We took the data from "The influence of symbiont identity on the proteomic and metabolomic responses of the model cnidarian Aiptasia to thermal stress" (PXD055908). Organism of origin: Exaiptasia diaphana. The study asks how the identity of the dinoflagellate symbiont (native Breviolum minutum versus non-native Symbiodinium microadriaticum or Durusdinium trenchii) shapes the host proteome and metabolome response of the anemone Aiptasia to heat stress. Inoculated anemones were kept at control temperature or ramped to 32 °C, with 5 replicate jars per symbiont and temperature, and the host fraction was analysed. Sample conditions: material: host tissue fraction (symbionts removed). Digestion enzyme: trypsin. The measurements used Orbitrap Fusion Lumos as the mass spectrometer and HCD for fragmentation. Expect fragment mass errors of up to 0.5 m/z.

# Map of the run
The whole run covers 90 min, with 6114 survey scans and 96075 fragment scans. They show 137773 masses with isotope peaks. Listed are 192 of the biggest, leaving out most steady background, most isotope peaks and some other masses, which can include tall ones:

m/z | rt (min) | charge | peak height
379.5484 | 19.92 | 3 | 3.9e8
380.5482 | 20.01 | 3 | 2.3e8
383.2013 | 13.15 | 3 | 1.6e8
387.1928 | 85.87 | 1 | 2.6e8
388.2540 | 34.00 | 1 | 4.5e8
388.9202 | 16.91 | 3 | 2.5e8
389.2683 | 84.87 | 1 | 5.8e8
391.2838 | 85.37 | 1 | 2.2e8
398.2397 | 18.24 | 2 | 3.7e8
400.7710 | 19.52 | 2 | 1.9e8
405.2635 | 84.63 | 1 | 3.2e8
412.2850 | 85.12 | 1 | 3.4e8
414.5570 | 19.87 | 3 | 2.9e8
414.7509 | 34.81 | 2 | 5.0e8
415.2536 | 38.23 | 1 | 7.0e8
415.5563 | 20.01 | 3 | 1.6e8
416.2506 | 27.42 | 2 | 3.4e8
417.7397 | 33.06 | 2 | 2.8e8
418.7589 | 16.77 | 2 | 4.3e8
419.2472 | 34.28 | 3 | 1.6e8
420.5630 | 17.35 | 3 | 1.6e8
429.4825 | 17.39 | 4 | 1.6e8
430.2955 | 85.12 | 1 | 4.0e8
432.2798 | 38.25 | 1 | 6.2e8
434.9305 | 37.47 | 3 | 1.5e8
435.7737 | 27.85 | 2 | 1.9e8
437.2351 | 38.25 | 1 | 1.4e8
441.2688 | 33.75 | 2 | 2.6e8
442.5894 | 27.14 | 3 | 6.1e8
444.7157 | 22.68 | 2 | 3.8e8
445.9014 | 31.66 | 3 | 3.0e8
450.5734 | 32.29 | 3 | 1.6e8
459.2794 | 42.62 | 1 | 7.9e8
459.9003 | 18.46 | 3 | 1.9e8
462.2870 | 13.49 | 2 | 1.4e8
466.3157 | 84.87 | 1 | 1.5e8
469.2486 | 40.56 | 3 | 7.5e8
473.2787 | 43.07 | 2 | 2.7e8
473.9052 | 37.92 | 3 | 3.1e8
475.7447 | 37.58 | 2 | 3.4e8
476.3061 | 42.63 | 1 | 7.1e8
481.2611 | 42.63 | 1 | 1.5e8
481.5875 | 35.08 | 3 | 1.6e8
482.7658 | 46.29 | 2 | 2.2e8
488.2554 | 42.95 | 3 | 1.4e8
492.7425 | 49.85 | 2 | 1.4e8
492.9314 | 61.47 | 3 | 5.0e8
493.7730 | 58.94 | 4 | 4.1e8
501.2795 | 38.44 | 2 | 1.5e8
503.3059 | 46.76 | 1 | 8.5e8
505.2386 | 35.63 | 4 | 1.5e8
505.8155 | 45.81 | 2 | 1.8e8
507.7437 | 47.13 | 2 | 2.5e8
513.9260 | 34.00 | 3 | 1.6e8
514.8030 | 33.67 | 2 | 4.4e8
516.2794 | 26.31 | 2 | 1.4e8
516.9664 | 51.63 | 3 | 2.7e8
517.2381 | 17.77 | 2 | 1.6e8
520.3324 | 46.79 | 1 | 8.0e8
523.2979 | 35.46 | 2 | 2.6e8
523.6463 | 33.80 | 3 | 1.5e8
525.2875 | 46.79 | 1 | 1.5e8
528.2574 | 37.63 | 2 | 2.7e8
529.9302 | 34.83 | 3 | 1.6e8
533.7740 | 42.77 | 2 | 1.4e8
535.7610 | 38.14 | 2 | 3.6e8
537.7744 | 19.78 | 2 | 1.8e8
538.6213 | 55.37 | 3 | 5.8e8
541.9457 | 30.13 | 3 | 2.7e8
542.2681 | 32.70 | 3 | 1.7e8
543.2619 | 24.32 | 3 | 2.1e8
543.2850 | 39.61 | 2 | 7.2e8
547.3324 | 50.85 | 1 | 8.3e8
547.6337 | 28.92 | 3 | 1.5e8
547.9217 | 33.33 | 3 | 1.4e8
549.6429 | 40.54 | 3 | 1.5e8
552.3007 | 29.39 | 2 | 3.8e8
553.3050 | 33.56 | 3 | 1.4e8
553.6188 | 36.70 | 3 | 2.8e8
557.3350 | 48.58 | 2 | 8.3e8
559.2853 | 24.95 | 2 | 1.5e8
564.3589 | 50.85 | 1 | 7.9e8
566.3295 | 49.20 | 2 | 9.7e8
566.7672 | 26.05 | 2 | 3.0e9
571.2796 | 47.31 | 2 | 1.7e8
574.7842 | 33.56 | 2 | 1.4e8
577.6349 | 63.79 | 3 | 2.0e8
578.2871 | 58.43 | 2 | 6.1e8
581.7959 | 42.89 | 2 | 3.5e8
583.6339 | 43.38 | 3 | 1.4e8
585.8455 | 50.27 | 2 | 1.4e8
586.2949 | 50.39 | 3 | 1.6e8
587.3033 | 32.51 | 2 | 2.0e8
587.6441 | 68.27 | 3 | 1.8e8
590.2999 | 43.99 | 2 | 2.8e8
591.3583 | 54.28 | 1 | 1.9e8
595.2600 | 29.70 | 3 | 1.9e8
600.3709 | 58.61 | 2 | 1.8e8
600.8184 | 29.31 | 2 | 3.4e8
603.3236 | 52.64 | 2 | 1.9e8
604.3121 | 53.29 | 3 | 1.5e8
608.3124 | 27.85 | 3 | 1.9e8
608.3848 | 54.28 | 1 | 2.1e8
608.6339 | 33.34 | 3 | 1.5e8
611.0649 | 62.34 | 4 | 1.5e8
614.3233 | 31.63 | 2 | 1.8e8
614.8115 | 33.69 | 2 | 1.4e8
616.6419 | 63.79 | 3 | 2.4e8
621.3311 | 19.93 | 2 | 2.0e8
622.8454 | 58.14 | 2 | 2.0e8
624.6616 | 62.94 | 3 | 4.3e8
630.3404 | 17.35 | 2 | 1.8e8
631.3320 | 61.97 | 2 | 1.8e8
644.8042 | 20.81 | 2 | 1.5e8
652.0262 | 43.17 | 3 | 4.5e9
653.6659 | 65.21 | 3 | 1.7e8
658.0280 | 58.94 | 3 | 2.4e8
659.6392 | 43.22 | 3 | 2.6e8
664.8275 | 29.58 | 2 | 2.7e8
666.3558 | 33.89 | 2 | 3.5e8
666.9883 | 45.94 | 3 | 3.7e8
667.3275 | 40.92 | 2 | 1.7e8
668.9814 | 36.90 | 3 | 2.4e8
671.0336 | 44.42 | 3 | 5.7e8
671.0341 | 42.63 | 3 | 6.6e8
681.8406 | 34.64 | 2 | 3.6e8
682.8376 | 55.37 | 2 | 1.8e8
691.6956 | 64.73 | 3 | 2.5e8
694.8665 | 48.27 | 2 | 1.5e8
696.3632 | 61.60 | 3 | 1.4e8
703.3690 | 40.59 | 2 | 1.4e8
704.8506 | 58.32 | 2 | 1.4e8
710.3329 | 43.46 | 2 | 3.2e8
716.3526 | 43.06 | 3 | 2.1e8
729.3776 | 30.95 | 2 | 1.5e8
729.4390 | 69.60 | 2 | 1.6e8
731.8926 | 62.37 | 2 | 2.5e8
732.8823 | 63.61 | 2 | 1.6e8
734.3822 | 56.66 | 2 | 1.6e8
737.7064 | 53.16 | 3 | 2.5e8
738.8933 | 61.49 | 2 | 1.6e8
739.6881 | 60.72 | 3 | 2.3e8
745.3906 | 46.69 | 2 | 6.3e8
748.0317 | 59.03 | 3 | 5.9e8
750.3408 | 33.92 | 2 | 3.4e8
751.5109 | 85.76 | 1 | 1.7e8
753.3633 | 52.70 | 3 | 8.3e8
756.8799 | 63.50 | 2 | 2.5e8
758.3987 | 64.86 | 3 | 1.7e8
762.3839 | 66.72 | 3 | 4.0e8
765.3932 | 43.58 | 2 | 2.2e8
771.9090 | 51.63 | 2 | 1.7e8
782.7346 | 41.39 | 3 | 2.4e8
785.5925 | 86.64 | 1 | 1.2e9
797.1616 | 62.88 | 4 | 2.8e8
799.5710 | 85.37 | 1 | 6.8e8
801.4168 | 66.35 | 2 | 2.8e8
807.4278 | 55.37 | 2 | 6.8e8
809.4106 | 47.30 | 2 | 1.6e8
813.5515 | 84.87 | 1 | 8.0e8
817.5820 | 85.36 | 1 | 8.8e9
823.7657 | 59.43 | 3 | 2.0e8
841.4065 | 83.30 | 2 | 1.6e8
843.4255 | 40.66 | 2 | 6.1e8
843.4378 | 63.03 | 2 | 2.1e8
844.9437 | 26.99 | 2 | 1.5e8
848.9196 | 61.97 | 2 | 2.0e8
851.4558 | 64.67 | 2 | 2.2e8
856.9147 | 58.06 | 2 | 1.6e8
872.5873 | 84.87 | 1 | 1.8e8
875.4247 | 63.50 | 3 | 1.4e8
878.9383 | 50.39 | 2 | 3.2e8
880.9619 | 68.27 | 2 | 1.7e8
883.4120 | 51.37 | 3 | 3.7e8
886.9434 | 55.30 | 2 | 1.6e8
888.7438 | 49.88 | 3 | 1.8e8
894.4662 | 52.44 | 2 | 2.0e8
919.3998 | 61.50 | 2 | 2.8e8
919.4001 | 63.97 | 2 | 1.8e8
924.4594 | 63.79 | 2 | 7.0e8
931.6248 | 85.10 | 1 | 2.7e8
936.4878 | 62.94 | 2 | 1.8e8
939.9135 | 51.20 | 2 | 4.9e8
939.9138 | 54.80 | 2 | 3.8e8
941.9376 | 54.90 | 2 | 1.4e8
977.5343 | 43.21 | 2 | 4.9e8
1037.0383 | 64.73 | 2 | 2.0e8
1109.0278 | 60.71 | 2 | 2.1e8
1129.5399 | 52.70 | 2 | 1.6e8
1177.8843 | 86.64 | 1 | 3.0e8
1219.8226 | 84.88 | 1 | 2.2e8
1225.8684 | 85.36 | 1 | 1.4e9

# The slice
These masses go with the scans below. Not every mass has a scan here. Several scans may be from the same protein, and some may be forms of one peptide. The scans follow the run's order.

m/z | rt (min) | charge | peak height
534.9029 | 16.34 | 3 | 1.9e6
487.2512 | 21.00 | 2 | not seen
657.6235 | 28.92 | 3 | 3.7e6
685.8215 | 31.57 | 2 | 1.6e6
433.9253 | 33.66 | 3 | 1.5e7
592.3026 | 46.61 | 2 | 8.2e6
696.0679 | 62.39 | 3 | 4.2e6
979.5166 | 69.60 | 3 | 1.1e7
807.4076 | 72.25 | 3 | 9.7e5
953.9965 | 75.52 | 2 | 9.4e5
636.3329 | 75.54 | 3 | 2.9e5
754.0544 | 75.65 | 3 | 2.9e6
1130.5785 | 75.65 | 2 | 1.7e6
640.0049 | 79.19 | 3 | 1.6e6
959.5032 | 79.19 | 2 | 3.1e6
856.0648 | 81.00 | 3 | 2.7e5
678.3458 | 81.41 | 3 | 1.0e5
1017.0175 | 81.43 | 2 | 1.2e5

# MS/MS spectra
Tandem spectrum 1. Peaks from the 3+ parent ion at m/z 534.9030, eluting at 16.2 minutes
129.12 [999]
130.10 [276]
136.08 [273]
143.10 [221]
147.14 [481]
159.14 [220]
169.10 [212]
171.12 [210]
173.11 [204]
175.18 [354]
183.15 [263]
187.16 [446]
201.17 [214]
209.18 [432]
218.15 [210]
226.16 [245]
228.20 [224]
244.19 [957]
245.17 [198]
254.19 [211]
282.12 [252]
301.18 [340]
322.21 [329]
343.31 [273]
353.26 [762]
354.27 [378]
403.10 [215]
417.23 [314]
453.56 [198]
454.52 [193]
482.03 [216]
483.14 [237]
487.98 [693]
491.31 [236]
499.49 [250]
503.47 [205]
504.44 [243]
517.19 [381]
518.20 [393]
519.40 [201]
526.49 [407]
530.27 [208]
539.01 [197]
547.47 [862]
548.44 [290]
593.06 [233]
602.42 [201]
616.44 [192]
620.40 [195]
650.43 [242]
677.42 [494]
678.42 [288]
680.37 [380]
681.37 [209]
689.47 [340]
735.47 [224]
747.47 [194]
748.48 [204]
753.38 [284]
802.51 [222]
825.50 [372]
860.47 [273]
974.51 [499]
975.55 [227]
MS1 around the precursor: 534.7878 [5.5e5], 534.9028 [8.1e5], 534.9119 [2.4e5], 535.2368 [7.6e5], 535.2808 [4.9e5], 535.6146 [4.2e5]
Proposed peptide: no peptide assigned

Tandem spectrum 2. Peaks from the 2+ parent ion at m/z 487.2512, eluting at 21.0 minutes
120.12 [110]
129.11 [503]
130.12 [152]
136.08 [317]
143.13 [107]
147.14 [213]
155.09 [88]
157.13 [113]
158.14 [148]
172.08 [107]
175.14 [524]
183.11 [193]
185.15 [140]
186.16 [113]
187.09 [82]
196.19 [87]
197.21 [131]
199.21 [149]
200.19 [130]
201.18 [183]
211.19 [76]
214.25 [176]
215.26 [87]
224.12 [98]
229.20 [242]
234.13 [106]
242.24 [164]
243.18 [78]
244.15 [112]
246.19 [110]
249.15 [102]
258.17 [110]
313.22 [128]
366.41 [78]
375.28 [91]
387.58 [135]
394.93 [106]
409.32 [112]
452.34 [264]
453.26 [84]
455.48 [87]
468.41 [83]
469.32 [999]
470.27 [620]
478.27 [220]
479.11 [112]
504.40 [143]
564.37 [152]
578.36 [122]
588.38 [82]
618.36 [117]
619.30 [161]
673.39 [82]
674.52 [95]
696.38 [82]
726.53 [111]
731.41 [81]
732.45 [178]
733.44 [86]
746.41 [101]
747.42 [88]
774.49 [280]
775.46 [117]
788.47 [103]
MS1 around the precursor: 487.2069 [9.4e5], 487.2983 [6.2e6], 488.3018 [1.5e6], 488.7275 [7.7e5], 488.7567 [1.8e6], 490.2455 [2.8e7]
Proposed peptide: QILDEAER, probable, 85%
From: T-complex protein 1 subunit beta (A0A913XD81)
Identified fragments: y(1) = 175.14 | y(3) = 375.28 | y(4) = 504.40 | y(5) = 619.30 | y(6) = 732.45 | b(2) = 242.24 | y(1)-H2O = 157.13 | y(1)-NH3 = 158.14 | b(2)-H2O = 224.12 | b(4)-H2O = 452.34 | a(2) = 214.25 | precursor-H2O 2+ = 478.27 | y(6) M+1 = 733.44

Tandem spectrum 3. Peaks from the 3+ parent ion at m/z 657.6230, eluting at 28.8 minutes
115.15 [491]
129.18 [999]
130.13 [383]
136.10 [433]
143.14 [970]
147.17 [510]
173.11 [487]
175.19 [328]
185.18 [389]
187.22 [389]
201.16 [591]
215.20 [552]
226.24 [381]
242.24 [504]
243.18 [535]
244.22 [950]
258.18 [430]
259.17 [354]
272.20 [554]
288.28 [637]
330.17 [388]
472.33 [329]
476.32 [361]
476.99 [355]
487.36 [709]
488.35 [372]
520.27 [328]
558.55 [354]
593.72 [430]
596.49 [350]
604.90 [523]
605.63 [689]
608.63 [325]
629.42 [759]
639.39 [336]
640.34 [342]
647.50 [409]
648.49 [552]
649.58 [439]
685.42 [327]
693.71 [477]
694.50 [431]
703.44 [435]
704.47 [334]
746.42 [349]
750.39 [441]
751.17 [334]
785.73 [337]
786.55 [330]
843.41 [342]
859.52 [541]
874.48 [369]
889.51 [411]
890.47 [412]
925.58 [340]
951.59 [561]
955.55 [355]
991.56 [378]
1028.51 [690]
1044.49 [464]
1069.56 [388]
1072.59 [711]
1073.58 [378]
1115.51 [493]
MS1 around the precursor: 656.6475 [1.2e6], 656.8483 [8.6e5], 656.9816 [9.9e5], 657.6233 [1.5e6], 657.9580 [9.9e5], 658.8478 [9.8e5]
Proposed peptide: AAEEALEAAASNHADDEEK, confident, 99%
From: T-complex protein 1 subunit beta (A0A913XD81)
Identified fragments: y(1) = 147.17 | y(4) = 520.27 | y(7) = 843.41 | y(9) = 1044.49 | y(10) = 1115.51 | y(10) 2+ = 558.55 | y(11) 2+ = 593.72 | y(12) 2+ = 629.42 | y(13) 2+ = 693.71 | y(14) 2+ = 750.39 | b(2) = 143.14 | b(3) = 272.20 | b(5) = 472.33 | y(1)-H2O = 129.18 | a(2) = 115.15 | a(3) = 244.22

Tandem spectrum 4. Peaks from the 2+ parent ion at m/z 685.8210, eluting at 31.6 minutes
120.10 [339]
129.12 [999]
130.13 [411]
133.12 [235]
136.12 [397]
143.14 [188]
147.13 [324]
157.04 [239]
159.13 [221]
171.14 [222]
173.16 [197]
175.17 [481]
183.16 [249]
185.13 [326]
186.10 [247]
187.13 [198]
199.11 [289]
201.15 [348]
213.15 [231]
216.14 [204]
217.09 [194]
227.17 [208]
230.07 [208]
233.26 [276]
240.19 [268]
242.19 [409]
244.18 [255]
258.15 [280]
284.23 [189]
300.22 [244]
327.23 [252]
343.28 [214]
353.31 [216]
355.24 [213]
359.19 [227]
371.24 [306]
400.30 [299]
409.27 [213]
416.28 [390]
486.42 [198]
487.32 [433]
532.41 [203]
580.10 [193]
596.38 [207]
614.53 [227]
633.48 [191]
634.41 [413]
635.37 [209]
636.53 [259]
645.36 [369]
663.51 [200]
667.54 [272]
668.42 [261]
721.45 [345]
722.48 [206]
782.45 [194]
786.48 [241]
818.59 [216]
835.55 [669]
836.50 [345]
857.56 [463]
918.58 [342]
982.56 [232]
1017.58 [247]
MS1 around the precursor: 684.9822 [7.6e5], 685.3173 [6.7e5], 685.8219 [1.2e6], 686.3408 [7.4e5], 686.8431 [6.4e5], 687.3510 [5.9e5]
Proposed peptide: ESTAM[Oxidation]NSFAGALR, confident, 99%
From: T-complex protein 1 subunit beta (A0A913XD81)
Identified fragments: y(1) = 175.17 | y(3) = 359.19 | y(4) = 416.28 | y(5) = 487.32 | y(6) = 634.41 | y(7) = 721.45 | y(8) = 835.55 | y(9) = 982.56 | b(2) = 217.09 | b(2)-H2O = 199.11 | b(3)-H2O = 300.22 | b(4)-H2O = 371.24 | F immonium = 120.10 | y(6) M+1 = 635.37 | y(7) M+1 = 722.48 | y(8) M+1 = 836.50

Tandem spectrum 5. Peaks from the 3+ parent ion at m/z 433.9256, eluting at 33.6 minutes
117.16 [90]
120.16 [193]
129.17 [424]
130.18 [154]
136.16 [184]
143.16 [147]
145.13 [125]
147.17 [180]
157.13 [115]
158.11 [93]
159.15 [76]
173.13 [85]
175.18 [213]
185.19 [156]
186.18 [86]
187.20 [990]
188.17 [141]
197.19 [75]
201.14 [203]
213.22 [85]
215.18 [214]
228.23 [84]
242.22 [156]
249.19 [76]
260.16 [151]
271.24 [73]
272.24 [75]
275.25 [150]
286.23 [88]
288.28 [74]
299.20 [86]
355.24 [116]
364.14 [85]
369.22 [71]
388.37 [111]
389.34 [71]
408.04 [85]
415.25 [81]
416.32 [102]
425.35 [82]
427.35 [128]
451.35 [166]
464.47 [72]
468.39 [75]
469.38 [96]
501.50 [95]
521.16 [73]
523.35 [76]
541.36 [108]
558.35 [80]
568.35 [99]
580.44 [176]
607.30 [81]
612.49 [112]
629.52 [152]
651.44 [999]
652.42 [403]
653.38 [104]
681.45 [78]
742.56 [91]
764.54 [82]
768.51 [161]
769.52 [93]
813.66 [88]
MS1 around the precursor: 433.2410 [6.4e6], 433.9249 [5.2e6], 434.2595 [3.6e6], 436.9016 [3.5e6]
Proposed peptide: SGDLNAIQIIKK, confident, 99%
From: T-complex protein 1 subunit beta (A0A913XD81)
Identified fragments: y(1) = 147.17 | y(2) = 275.25 | y(3) = 388.37 | y(4) = 501.50 | y(5) = 629.52 | y(6) = 742.56 | y(7) = 813.66 | y(7) 3+ = 272.24 | y(8) 2+ = 464.47 | y(9) 2+ = 521.16 | b(2) = 145.13 | b(3) = 260.16 | b(4) 2+ = 187.20 | b(6) = 558.35 | y(1)-H2O = 129.17 | y(5)-NH3 = 612.49 | b(4)-H2O = 355.24 | a(2) = 117.16

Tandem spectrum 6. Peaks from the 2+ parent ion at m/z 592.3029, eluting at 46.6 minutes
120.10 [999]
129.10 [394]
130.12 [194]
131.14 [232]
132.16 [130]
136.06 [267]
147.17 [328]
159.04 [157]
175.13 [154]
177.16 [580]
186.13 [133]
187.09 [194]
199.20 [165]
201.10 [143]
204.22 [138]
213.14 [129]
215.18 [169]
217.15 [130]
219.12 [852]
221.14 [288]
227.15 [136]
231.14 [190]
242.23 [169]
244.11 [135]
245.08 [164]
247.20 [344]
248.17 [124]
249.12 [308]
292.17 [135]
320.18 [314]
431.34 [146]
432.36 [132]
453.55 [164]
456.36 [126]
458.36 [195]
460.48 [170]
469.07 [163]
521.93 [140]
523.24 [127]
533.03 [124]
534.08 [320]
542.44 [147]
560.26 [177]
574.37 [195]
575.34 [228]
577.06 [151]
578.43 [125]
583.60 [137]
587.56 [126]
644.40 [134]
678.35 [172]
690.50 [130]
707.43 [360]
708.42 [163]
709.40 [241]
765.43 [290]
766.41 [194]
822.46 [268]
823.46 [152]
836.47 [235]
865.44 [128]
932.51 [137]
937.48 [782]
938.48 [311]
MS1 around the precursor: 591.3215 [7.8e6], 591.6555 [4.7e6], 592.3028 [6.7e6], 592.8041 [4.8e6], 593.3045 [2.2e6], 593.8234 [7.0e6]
Proposed peptide: VFTEFENLGK, confident, 99%
From: Eukaryotic translation initiation factor 3 subunit C (A0A913WVC0)
Identified fragments: y(1) = 147.17 | y(2) = 204.22 | y(4) = 431.34 | y(5) = 560.26 | y(6) = 707.43 | y(7) = 836.47 | y(8) = 937.48 | b(2) = 247.20 | y(1)-H2O = 129.10 | y(2)-H2O = 186.13 | a(2) = 219.12 | a(3) = 320.18 | precursor-H2O 2+ = 583.60 | F immonium = 120.10 | y(6) M+1 = 708.42 | y(8) M+1 = 938.48

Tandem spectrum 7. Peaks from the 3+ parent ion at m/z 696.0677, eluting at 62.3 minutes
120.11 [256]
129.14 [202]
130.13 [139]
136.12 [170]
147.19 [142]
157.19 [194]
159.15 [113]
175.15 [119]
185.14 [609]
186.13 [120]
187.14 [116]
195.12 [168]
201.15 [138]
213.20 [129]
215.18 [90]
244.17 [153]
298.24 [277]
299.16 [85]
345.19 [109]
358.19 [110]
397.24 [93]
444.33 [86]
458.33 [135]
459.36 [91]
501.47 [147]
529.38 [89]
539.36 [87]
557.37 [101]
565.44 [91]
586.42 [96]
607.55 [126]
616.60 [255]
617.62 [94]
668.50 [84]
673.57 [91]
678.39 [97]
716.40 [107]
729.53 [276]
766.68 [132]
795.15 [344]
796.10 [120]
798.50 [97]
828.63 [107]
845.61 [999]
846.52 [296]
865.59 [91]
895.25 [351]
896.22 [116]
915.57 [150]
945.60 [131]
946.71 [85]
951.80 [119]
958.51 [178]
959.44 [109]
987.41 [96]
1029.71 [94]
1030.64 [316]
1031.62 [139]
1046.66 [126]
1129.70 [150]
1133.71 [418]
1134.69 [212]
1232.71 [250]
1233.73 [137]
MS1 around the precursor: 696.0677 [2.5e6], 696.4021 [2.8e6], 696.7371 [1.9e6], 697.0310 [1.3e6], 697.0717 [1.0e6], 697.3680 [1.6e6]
Proposed peptide: LALVTGGEIVSTFGRPELVK, confident, 99%
From: T-complex protein 1 subunit beta (A0A913XD81)
Identified fragments: y(1) = 147.19 | y(7) = 798.50 | y(8) = 945.60 | y(9) = 1046.66 | y(10) = 1133.71 | y(11) = 1232.71 | y(14) 2+ = 766.68 | y(15) 2+ = 795.15 | y(16) 2+ = 845.61 | y(17) 2+ = 895.25 | y(18) 2+ = 951.80 | y(19) 2+ = 987.41 | b(2) = 185.14 | b(3) = 298.24 | b(4) = 397.24 | y(1)-H2O = 129.14 | a(2) = 157.19 | y(12) 2+ or b(14) 2+ = 673.57 | F immonium = 120.11 | y(8) M+1 = 946.71 | y(10) M+1 = 1134.69 | y(11) M+1 = 1233.73

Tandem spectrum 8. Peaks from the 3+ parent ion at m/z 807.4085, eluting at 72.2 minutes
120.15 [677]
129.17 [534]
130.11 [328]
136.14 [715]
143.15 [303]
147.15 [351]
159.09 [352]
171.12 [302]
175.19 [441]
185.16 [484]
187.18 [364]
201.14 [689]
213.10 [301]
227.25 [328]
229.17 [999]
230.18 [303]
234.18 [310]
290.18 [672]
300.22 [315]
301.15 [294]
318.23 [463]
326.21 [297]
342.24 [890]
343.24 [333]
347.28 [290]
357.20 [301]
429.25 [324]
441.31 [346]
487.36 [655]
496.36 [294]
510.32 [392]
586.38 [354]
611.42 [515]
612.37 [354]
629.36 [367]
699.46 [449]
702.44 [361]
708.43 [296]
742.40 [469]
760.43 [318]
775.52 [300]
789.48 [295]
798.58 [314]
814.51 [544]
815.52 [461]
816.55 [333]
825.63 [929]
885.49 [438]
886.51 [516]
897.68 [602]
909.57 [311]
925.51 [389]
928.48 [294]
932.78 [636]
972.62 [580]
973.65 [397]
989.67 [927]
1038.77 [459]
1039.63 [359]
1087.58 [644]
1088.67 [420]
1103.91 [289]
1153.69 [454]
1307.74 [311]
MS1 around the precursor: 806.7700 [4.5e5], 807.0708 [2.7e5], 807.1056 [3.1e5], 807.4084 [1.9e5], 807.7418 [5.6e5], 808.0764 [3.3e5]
Proposed peptide: [Carbamidomethyl]-M[Oxidation]LPTIIADNAGYDSADLVAQLR, possible, 45%
From: T-complex protein 1 subunit beta (A0A913XD81), if the peptide is right
Identified fragments: y(1) = 175.19 | y(4) = 487.36 | y(5) = 586.38 | y(6) = 699.46 | y(7) = 814.51 | y(8) = 885.49 | y(9) = 972.62 | y(10) = 1087.58 | y(12) = 1307.74 | b(2) = 318.23 | b(5) = 629.36 | b(6) = 742.40 | b(8) = 928.48 | b(2)-H2O = 300.22 | a(2) = 290.18 | Y immonium = 136.14 | y(9) M+1 = 973.65 | y(10) M+1 = 1088.67

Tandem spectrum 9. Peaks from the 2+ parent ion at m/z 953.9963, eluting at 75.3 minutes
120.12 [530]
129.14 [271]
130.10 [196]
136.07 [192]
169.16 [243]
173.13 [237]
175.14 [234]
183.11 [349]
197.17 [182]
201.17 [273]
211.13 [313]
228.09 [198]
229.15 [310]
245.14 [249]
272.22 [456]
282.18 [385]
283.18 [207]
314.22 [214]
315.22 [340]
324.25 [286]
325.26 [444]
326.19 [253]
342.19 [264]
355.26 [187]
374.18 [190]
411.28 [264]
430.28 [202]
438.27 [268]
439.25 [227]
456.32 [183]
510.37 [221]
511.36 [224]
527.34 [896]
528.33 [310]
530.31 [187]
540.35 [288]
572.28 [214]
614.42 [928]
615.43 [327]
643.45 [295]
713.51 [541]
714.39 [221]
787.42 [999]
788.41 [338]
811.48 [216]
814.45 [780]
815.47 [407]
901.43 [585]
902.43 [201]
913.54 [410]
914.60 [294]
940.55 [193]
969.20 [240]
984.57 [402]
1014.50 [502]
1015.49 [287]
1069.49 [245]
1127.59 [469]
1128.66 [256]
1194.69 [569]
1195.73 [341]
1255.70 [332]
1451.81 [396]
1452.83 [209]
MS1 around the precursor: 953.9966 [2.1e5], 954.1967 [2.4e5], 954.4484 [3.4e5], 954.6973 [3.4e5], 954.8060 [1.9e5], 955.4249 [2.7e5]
Proposed peptide: [Acetyl]-VSLNPVQILNPGAEEER, confident, 99%
From: T-complex protein 1 subunit beta (A0A913XD81)
Identified fragments: y(1) = 175.14 | y(7) = 787.42 | y(8) = 901.43 | y(9) = 1014.50 | y(10) = 1127.59 | y(11) = 1255.70 | y(13) = 1451.81 | b(2) = 229.15 | b(3) = 342.19 | b(4) = 456.32 | b(2)-H2O = 211.13 | b(3)-H2O = 324.25 | b(4)-H2O = 438.27 | a(2) = 201.17 | a(3) = 314.22 | y(7) M+1 = 788.41 | y(8) M+1 = 902.43 | y(9) M+1 = 1015.49 | y(10) M+1 = 1128.66 | y(13) M+1 = 1452.83

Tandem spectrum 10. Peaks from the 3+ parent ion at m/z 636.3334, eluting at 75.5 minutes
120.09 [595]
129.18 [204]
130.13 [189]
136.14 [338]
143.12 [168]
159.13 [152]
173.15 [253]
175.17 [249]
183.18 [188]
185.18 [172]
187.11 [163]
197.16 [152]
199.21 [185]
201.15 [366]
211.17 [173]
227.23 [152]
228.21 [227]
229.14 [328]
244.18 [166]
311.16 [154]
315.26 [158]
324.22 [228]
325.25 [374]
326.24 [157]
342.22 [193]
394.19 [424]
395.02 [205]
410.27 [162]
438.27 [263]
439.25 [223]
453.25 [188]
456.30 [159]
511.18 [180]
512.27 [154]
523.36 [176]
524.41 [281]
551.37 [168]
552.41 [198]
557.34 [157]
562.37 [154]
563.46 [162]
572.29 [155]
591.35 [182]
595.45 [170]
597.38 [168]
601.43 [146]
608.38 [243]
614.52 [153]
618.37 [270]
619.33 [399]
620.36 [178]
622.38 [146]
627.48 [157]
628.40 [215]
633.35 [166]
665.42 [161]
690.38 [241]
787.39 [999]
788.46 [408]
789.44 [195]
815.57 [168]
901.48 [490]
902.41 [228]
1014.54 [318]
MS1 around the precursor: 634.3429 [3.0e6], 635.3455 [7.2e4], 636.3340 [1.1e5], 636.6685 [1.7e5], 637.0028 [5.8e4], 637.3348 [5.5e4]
Same neutral mass as scan 9, in a different charge state and at about the same time. The peaks in common include scan 9's b(2), b(3), b(4), y(1), y(7), y(8) and y(9).
Proposed peptide: [Acetyl]-VSLNPVQILNPGAEEER, confident, 99%
From: T-complex protein 1 subunit beta (A0A913XD81)
Identified fragments: y(1) = 175.17 | y(4) = 562.37 | y(5) = 633.35 | y(6) = 690.38 | y(7) = 787.39 | y(7) 2+ = 394.19 | y(8) = 901.48 | y(9) = 1014.54 | y(11) 2+ = 628.40 | b(2) = 229.14 | b(3) = 342.22 | b(4) = 456.30 | y(11)-H2O 2+ = 619.33 | b(2)-H2O = 211.17 | b(3)-H2O = 324.22 | a(2) = 201.15 | b(4)-H2O or b(8)-H2O 2+ = 438.27 | y(7) M+1 = 788.46 | y(8) M+1 = 902.41

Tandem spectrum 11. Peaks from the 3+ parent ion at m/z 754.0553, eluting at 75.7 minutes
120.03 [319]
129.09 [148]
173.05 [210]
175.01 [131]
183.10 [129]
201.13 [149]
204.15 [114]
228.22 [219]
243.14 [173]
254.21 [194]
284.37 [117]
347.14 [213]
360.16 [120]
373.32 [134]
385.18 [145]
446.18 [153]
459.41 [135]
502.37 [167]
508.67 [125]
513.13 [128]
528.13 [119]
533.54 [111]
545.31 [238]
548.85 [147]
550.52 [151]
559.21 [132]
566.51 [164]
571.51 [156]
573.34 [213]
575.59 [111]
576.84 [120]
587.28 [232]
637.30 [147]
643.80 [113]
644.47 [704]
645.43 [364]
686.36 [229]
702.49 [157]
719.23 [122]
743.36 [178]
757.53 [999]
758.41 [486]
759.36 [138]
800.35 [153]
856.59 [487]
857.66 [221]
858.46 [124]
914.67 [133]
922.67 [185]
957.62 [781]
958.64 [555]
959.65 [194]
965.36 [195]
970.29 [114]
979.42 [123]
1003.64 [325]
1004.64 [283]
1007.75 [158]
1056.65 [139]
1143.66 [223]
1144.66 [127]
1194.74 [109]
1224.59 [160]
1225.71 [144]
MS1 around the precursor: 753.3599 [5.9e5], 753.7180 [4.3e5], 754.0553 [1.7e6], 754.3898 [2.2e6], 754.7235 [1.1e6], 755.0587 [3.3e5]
Proposed peptide: VQDDEVGDGTTSVTVLAAELLK, confident, 99%
From: T-complex protein 1 subunit beta (A0A913XD81)
Identified fragments: y(3) = 373.32 | y(4) = 502.37 | y(5) = 573.34 | y(6) = 644.47 | y(7) = 757.53 | y(8) = 856.59 | y(9) = 957.62 | y(10) = 1056.65 | y(11) = 1143.66 | b(2) = 228.22 | b(5) = 587.28 | b(6) = 686.36 | b(7) = 743.36 | b(11)-H2O 2+ = 550.52 | b(11) 2+ or a(5) = 559.21 | y(6) M+1 = 645.43 | y(7) M+1 = 758.41 | y(8) M+1 = 857.66 | y(9) M+1 = 958.64 | y(11) M+1 = 1144.66

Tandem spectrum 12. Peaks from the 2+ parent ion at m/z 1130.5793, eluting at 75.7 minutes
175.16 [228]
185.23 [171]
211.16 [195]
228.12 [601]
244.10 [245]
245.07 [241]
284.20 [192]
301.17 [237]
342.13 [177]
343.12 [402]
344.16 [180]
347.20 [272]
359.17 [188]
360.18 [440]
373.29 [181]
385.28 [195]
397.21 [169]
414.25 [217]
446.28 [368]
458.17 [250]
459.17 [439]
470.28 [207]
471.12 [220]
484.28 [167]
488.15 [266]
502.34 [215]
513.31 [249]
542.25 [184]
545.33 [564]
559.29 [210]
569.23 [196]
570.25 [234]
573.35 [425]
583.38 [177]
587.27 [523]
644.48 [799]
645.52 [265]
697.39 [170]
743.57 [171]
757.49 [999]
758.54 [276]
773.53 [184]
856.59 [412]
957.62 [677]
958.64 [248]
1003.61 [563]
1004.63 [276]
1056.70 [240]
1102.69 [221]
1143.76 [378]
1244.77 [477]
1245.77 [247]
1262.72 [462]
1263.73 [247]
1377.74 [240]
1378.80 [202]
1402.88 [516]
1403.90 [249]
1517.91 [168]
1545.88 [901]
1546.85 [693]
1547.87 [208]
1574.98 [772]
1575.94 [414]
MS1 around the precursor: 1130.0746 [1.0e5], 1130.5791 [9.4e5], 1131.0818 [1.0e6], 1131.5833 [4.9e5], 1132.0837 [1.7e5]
Same neutral mass as scan 11, in a different charge state and at about the same time. The peaks in common include that scan's y(4), y(5), y(6), y(7), y(8), y(9), y(10) and y(11).
Proposed peptide: VQDDEVGDGTTSVTVLAAELLK, confident, 99%
From: T-complex protein 1 subunit beta (A0A913XD81)
Identified fragments: y(3) = 373.29 | y(4) = 502.34 | y(5) = 573.35 | y(6) = 644.48 | y(7) = 757.49 | y(8) = 856.59 | y(9) = 957.62 | y(10) = 1056.70 | y(11) = 1143.76 | y(12) = 1244.77 | y(14) = 1402.88 | y(15) = 1517.91 | y(16) = 1574.98 | b(2) = 228.12 | b(3) = 343.12 | b(4) = 458.17 | b(5) = 587.27 | y(4)-H2O = 484.28 | b(2)-NH3 = 211.16 | b(5)-H2O = 569.23 | b(5)-NH3 = 570.25 | a(5) = 559.29 | y(6) M+1 = 645.52 | y(7) M+1 = 758.54 | y(9) M+1 = 958.64 | y(12) M+1 = 1245.77 | y(14) M+1 = 1403.90 | y(16) M+1 = 1575.94

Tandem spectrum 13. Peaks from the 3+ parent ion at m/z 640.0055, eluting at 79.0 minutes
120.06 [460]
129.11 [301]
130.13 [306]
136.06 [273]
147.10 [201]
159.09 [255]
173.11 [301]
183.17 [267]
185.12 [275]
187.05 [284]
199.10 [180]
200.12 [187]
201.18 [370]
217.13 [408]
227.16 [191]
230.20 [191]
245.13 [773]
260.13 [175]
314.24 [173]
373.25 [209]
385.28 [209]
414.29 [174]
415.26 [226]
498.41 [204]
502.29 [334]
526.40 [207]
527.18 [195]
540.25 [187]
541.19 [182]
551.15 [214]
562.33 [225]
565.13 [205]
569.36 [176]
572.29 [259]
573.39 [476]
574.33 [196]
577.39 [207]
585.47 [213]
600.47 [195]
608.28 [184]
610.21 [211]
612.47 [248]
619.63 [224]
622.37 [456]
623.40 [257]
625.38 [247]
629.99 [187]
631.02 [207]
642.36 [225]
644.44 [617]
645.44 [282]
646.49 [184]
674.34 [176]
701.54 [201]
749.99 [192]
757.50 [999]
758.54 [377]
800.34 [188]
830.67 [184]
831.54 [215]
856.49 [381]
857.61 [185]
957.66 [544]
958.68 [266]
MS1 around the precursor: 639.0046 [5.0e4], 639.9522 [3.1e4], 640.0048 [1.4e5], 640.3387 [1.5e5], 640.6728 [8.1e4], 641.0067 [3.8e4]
Against scan 12, the neutral mass is about 342.15 Da lighter. Shared peaks include that scan's y(4), y(5), y(6), y(7), y(8) and y(9). Moved by the same mass: scan 12's b(5) to 245.13 (b(2) here).
Proposed peptide: DEVGDGTTSVTVLAAELLK, confident, 99%
From: T-complex protein 1 subunit beta (A0A913XD81)
Identified fragments: y(1) = 147.10 | y(2) = 260.13 | y(4) = 502.29 | y(5) = 573.39 | y(6) = 644.44 | y(7) = 757.50 | y(8) = 856.49 | y(9) = 957.66 | b(2) = 245.13 | b(7) = 674.34 | y(1)-H2O = 129.11 | y(1)-NH3 = 130.13 | a(2) = 217.13 | y(3) or a(4) = 373.25 | y(11) 2+ or b(12)-H2O 2+ = 572.29 | y(5) M+1 = 574.33 | y(6) M+1 = 645.44 | y(7) M+1 = 758.54 | y(8) M+1 = 857.61 | y(9) M+1 = 958.68

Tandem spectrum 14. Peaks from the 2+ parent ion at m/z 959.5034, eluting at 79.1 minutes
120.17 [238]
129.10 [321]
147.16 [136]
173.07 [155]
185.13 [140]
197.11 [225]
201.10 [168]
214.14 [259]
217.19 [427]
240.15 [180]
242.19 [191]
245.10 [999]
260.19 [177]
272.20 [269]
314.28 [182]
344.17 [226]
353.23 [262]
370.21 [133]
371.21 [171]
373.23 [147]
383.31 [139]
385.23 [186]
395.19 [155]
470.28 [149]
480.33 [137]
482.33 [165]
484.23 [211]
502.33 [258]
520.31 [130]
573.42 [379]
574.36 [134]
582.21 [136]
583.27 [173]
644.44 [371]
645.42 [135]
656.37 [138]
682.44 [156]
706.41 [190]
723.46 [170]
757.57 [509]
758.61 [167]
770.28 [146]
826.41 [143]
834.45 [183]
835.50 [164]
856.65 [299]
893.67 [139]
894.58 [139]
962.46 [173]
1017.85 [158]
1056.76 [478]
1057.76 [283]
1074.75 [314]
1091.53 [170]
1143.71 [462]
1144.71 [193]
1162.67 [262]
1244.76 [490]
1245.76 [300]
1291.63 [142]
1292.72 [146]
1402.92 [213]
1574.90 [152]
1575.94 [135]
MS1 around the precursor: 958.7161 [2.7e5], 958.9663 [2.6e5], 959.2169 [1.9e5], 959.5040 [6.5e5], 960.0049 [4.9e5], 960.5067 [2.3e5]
The same neutral mass as scan 13, at another charge and at about the same time. Recurring here: scan 13's b(2), y(1), y(2), y(4), y(5), y(6), y(7) and y(8).
Proposed peptide: DEVGDGTTSVTVLAAELLK, confident, 99%
From: T-complex protein 1 subunit beta (A0A913XD81)
Identified fragments: y(1) = 147.16 | y(2) = 260.19 | y(4) = 502.33 | y(5) = 573.42 | y(6) = 644.44 | y(7) = 757.57 | y(8) = 856.65 | y(10) = 1056.76 | y(11) = 1143.71 | y(12) = 1244.76 | y(14) = 1402.92 | y(16) = 1574.90 | b(2) = 245.10 | b(3) = 344.17 | y(1)-H2O = 129.10 | y(2)-H2O = 242.19 | b(4)-H2O = 383.31 | b(7)-H2O = 656.37 | a(2) = 217.19 | y(3) or a(4) = 373.23 | y(5) M+1 = 574.36 | y(6) M+1 = 645.42 | y(7) M+1 = 758.61 | y(10) M+1 = 1057.76 | y(11) M+1 = 1144.71 | y(12) M+1 = 1245.76 | y(16) M+1 = 1575.94

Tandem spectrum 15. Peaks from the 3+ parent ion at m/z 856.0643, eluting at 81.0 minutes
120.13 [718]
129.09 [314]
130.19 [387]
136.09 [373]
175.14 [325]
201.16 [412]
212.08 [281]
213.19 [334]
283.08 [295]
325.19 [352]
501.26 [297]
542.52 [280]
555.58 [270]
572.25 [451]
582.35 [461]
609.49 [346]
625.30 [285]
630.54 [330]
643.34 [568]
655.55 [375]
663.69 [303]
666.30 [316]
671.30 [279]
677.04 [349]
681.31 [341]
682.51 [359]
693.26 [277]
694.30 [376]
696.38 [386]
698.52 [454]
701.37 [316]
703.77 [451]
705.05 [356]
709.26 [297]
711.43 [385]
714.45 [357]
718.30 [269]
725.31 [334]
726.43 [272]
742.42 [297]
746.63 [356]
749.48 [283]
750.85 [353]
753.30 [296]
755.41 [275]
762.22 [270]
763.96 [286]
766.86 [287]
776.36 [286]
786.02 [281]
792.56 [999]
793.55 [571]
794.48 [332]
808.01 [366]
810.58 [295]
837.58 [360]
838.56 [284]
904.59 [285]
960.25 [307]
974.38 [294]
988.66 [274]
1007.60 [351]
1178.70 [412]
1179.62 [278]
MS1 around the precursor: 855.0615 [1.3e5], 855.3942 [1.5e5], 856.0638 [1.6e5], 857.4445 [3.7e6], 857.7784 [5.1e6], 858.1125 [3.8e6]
Proposed peptide: no reliable match

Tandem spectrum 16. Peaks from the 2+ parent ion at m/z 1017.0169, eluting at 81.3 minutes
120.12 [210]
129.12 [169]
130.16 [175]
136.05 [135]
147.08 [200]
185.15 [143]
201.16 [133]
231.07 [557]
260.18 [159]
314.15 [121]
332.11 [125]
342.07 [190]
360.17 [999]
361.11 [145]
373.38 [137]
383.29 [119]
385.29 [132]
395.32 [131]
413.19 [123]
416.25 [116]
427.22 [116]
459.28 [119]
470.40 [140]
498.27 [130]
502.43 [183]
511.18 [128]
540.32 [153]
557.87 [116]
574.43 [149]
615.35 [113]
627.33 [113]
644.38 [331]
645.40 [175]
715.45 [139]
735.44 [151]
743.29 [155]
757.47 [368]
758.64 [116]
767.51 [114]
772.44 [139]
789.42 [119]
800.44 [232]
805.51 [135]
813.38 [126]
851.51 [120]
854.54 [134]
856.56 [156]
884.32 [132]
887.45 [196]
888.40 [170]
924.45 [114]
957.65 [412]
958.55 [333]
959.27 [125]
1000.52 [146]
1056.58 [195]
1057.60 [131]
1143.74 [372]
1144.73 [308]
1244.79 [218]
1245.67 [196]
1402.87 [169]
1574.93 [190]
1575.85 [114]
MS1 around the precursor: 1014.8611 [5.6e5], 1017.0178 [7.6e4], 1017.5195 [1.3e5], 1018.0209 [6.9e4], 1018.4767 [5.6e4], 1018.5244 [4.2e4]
Against scan 13, the neutral mass is about 115.02 Da heavier. Shared peaks include scan 13's y(1), y(2), y(4), y(6), y(7), y(8) and y(9). Moved by the same mass: that scan's b(2) to 360.17 (b(3) here), b(7) to 789.42 (b(8) here).
Proposed peptide: DDEVGDGTTSVTVLAAELLK, confident, 99%
From: T-complex protein 1 subunit beta (A0A913XD81)
Identified fragments: y(1) = 147.08 | y(2) = 260.18 | y(3) = 373.38 | y(4) = 502.43 | y(6) = 644.38 | y(7) = 757.47 | y(8) = 856.56 | y(9) = 957.65 | y(10) = 1056.58 | y(11) = 1143.74 | y(12) = 1244.79 | y(14) = 1402.87 | y(16) = 1574.93 | b(2) = 231.07 | b(3) = 360.17 | b(4) = 459.28 | b(8) = 789.42 | y(1)-H2O = 129.12 | y(1)-NH3 = 130.16 | y(6)-NH3 = 627.33 | b(3)-H2O = 342.07 | b(5)-H2O = 498.27 | a(3) = 332.11 | b(3) M+1 = 361.11 | y(6) M+1 = 645.40 | y(7) M+1 = 758.64 | y(10) M+1 = 1057.60 | y(11) M+1 = 1144.73 | y(12) M+1 = 1245.67 | y(16) M+1 = 1575.85

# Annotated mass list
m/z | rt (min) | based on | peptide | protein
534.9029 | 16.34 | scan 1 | not assigned | -
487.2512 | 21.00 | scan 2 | QILDEAER | T-complex protein 1 subunit beta (A0A913XD81)
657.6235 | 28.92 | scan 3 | AAEEALEAAASNHADDEEK | T-complex protein 1 subunit beta (A0A913XD81)
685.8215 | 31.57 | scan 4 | ESTAM[Oxidation]NSFAGALR | T-complex protein 1 subunit beta (A0A913XD81)
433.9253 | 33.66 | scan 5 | SGDLNAIQIIKK | T-complex protein 1 subunit beta (A0A913XD81)
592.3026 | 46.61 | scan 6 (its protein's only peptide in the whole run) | VFTEFENLGK | Eukaryotic translation initiation factor 3 subunit C (A0A913WVC0) (rests on one peptide)
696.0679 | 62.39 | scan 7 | LALVTGGEIVSTFGRPELVK | T-complex protein 1 subunit beta (A0A913XD81)
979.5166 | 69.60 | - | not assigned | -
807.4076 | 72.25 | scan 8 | [Carbamidomethyl]-M[Oxidation]LPTIIADNAGYDSADLVAQLR (only a guess) | T-complex protein 1 subunit beta (A0A913XD81), if the peptide is right
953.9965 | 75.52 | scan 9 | [Acetyl]-VSLNPVQILNPGAEEER | T-complex protein 1 subunit beta (A0A913XD81)
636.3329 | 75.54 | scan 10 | [Acetyl]-VSLNPVQILNPGAEEER | T-complex protein 1 subunit beta (A0A913XD81)
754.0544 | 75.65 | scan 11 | VQDDEVGDGTTSVTVLAAELLK | T-complex protein 1 subunit beta (A0A913XD81)
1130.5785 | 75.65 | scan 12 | VQDDEVGDGTTSVTVLAAELLK | T-complex protein 1 subunit beta (A0A913XD81)
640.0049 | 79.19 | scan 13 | DEVGDGTTSVTVLAAELLK | T-complex protein 1 subunit beta (A0A913XD81)
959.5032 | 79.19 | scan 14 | DEVGDGTTSVTVLAAELLK | T-complex protein 1 subunit beta (A0A913XD81)
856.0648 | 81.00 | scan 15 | not assigned | -
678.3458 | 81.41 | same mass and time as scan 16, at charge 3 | DDEVGDGTTSVTVLAAELLK | T-complex protein 1 subunit beta (A0A913XD81)
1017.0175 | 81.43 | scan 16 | DDEVGDGTTSVTVLAAELLK | T-complex protein 1 subunit beta (A0A913XD81)

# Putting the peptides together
- Scans 2, 3, 4, 5, 7, 9, 10, 11, 12, 13, 14 and 16: 9 peptides of T-complex protein 1 subunit beta (A0A913XD81). These scans cover residues 2-18, 88-109, 134-152, 191-202, 321-340, 379-386 and 430-442 of its 532 residues. Scan 8 may belong here too.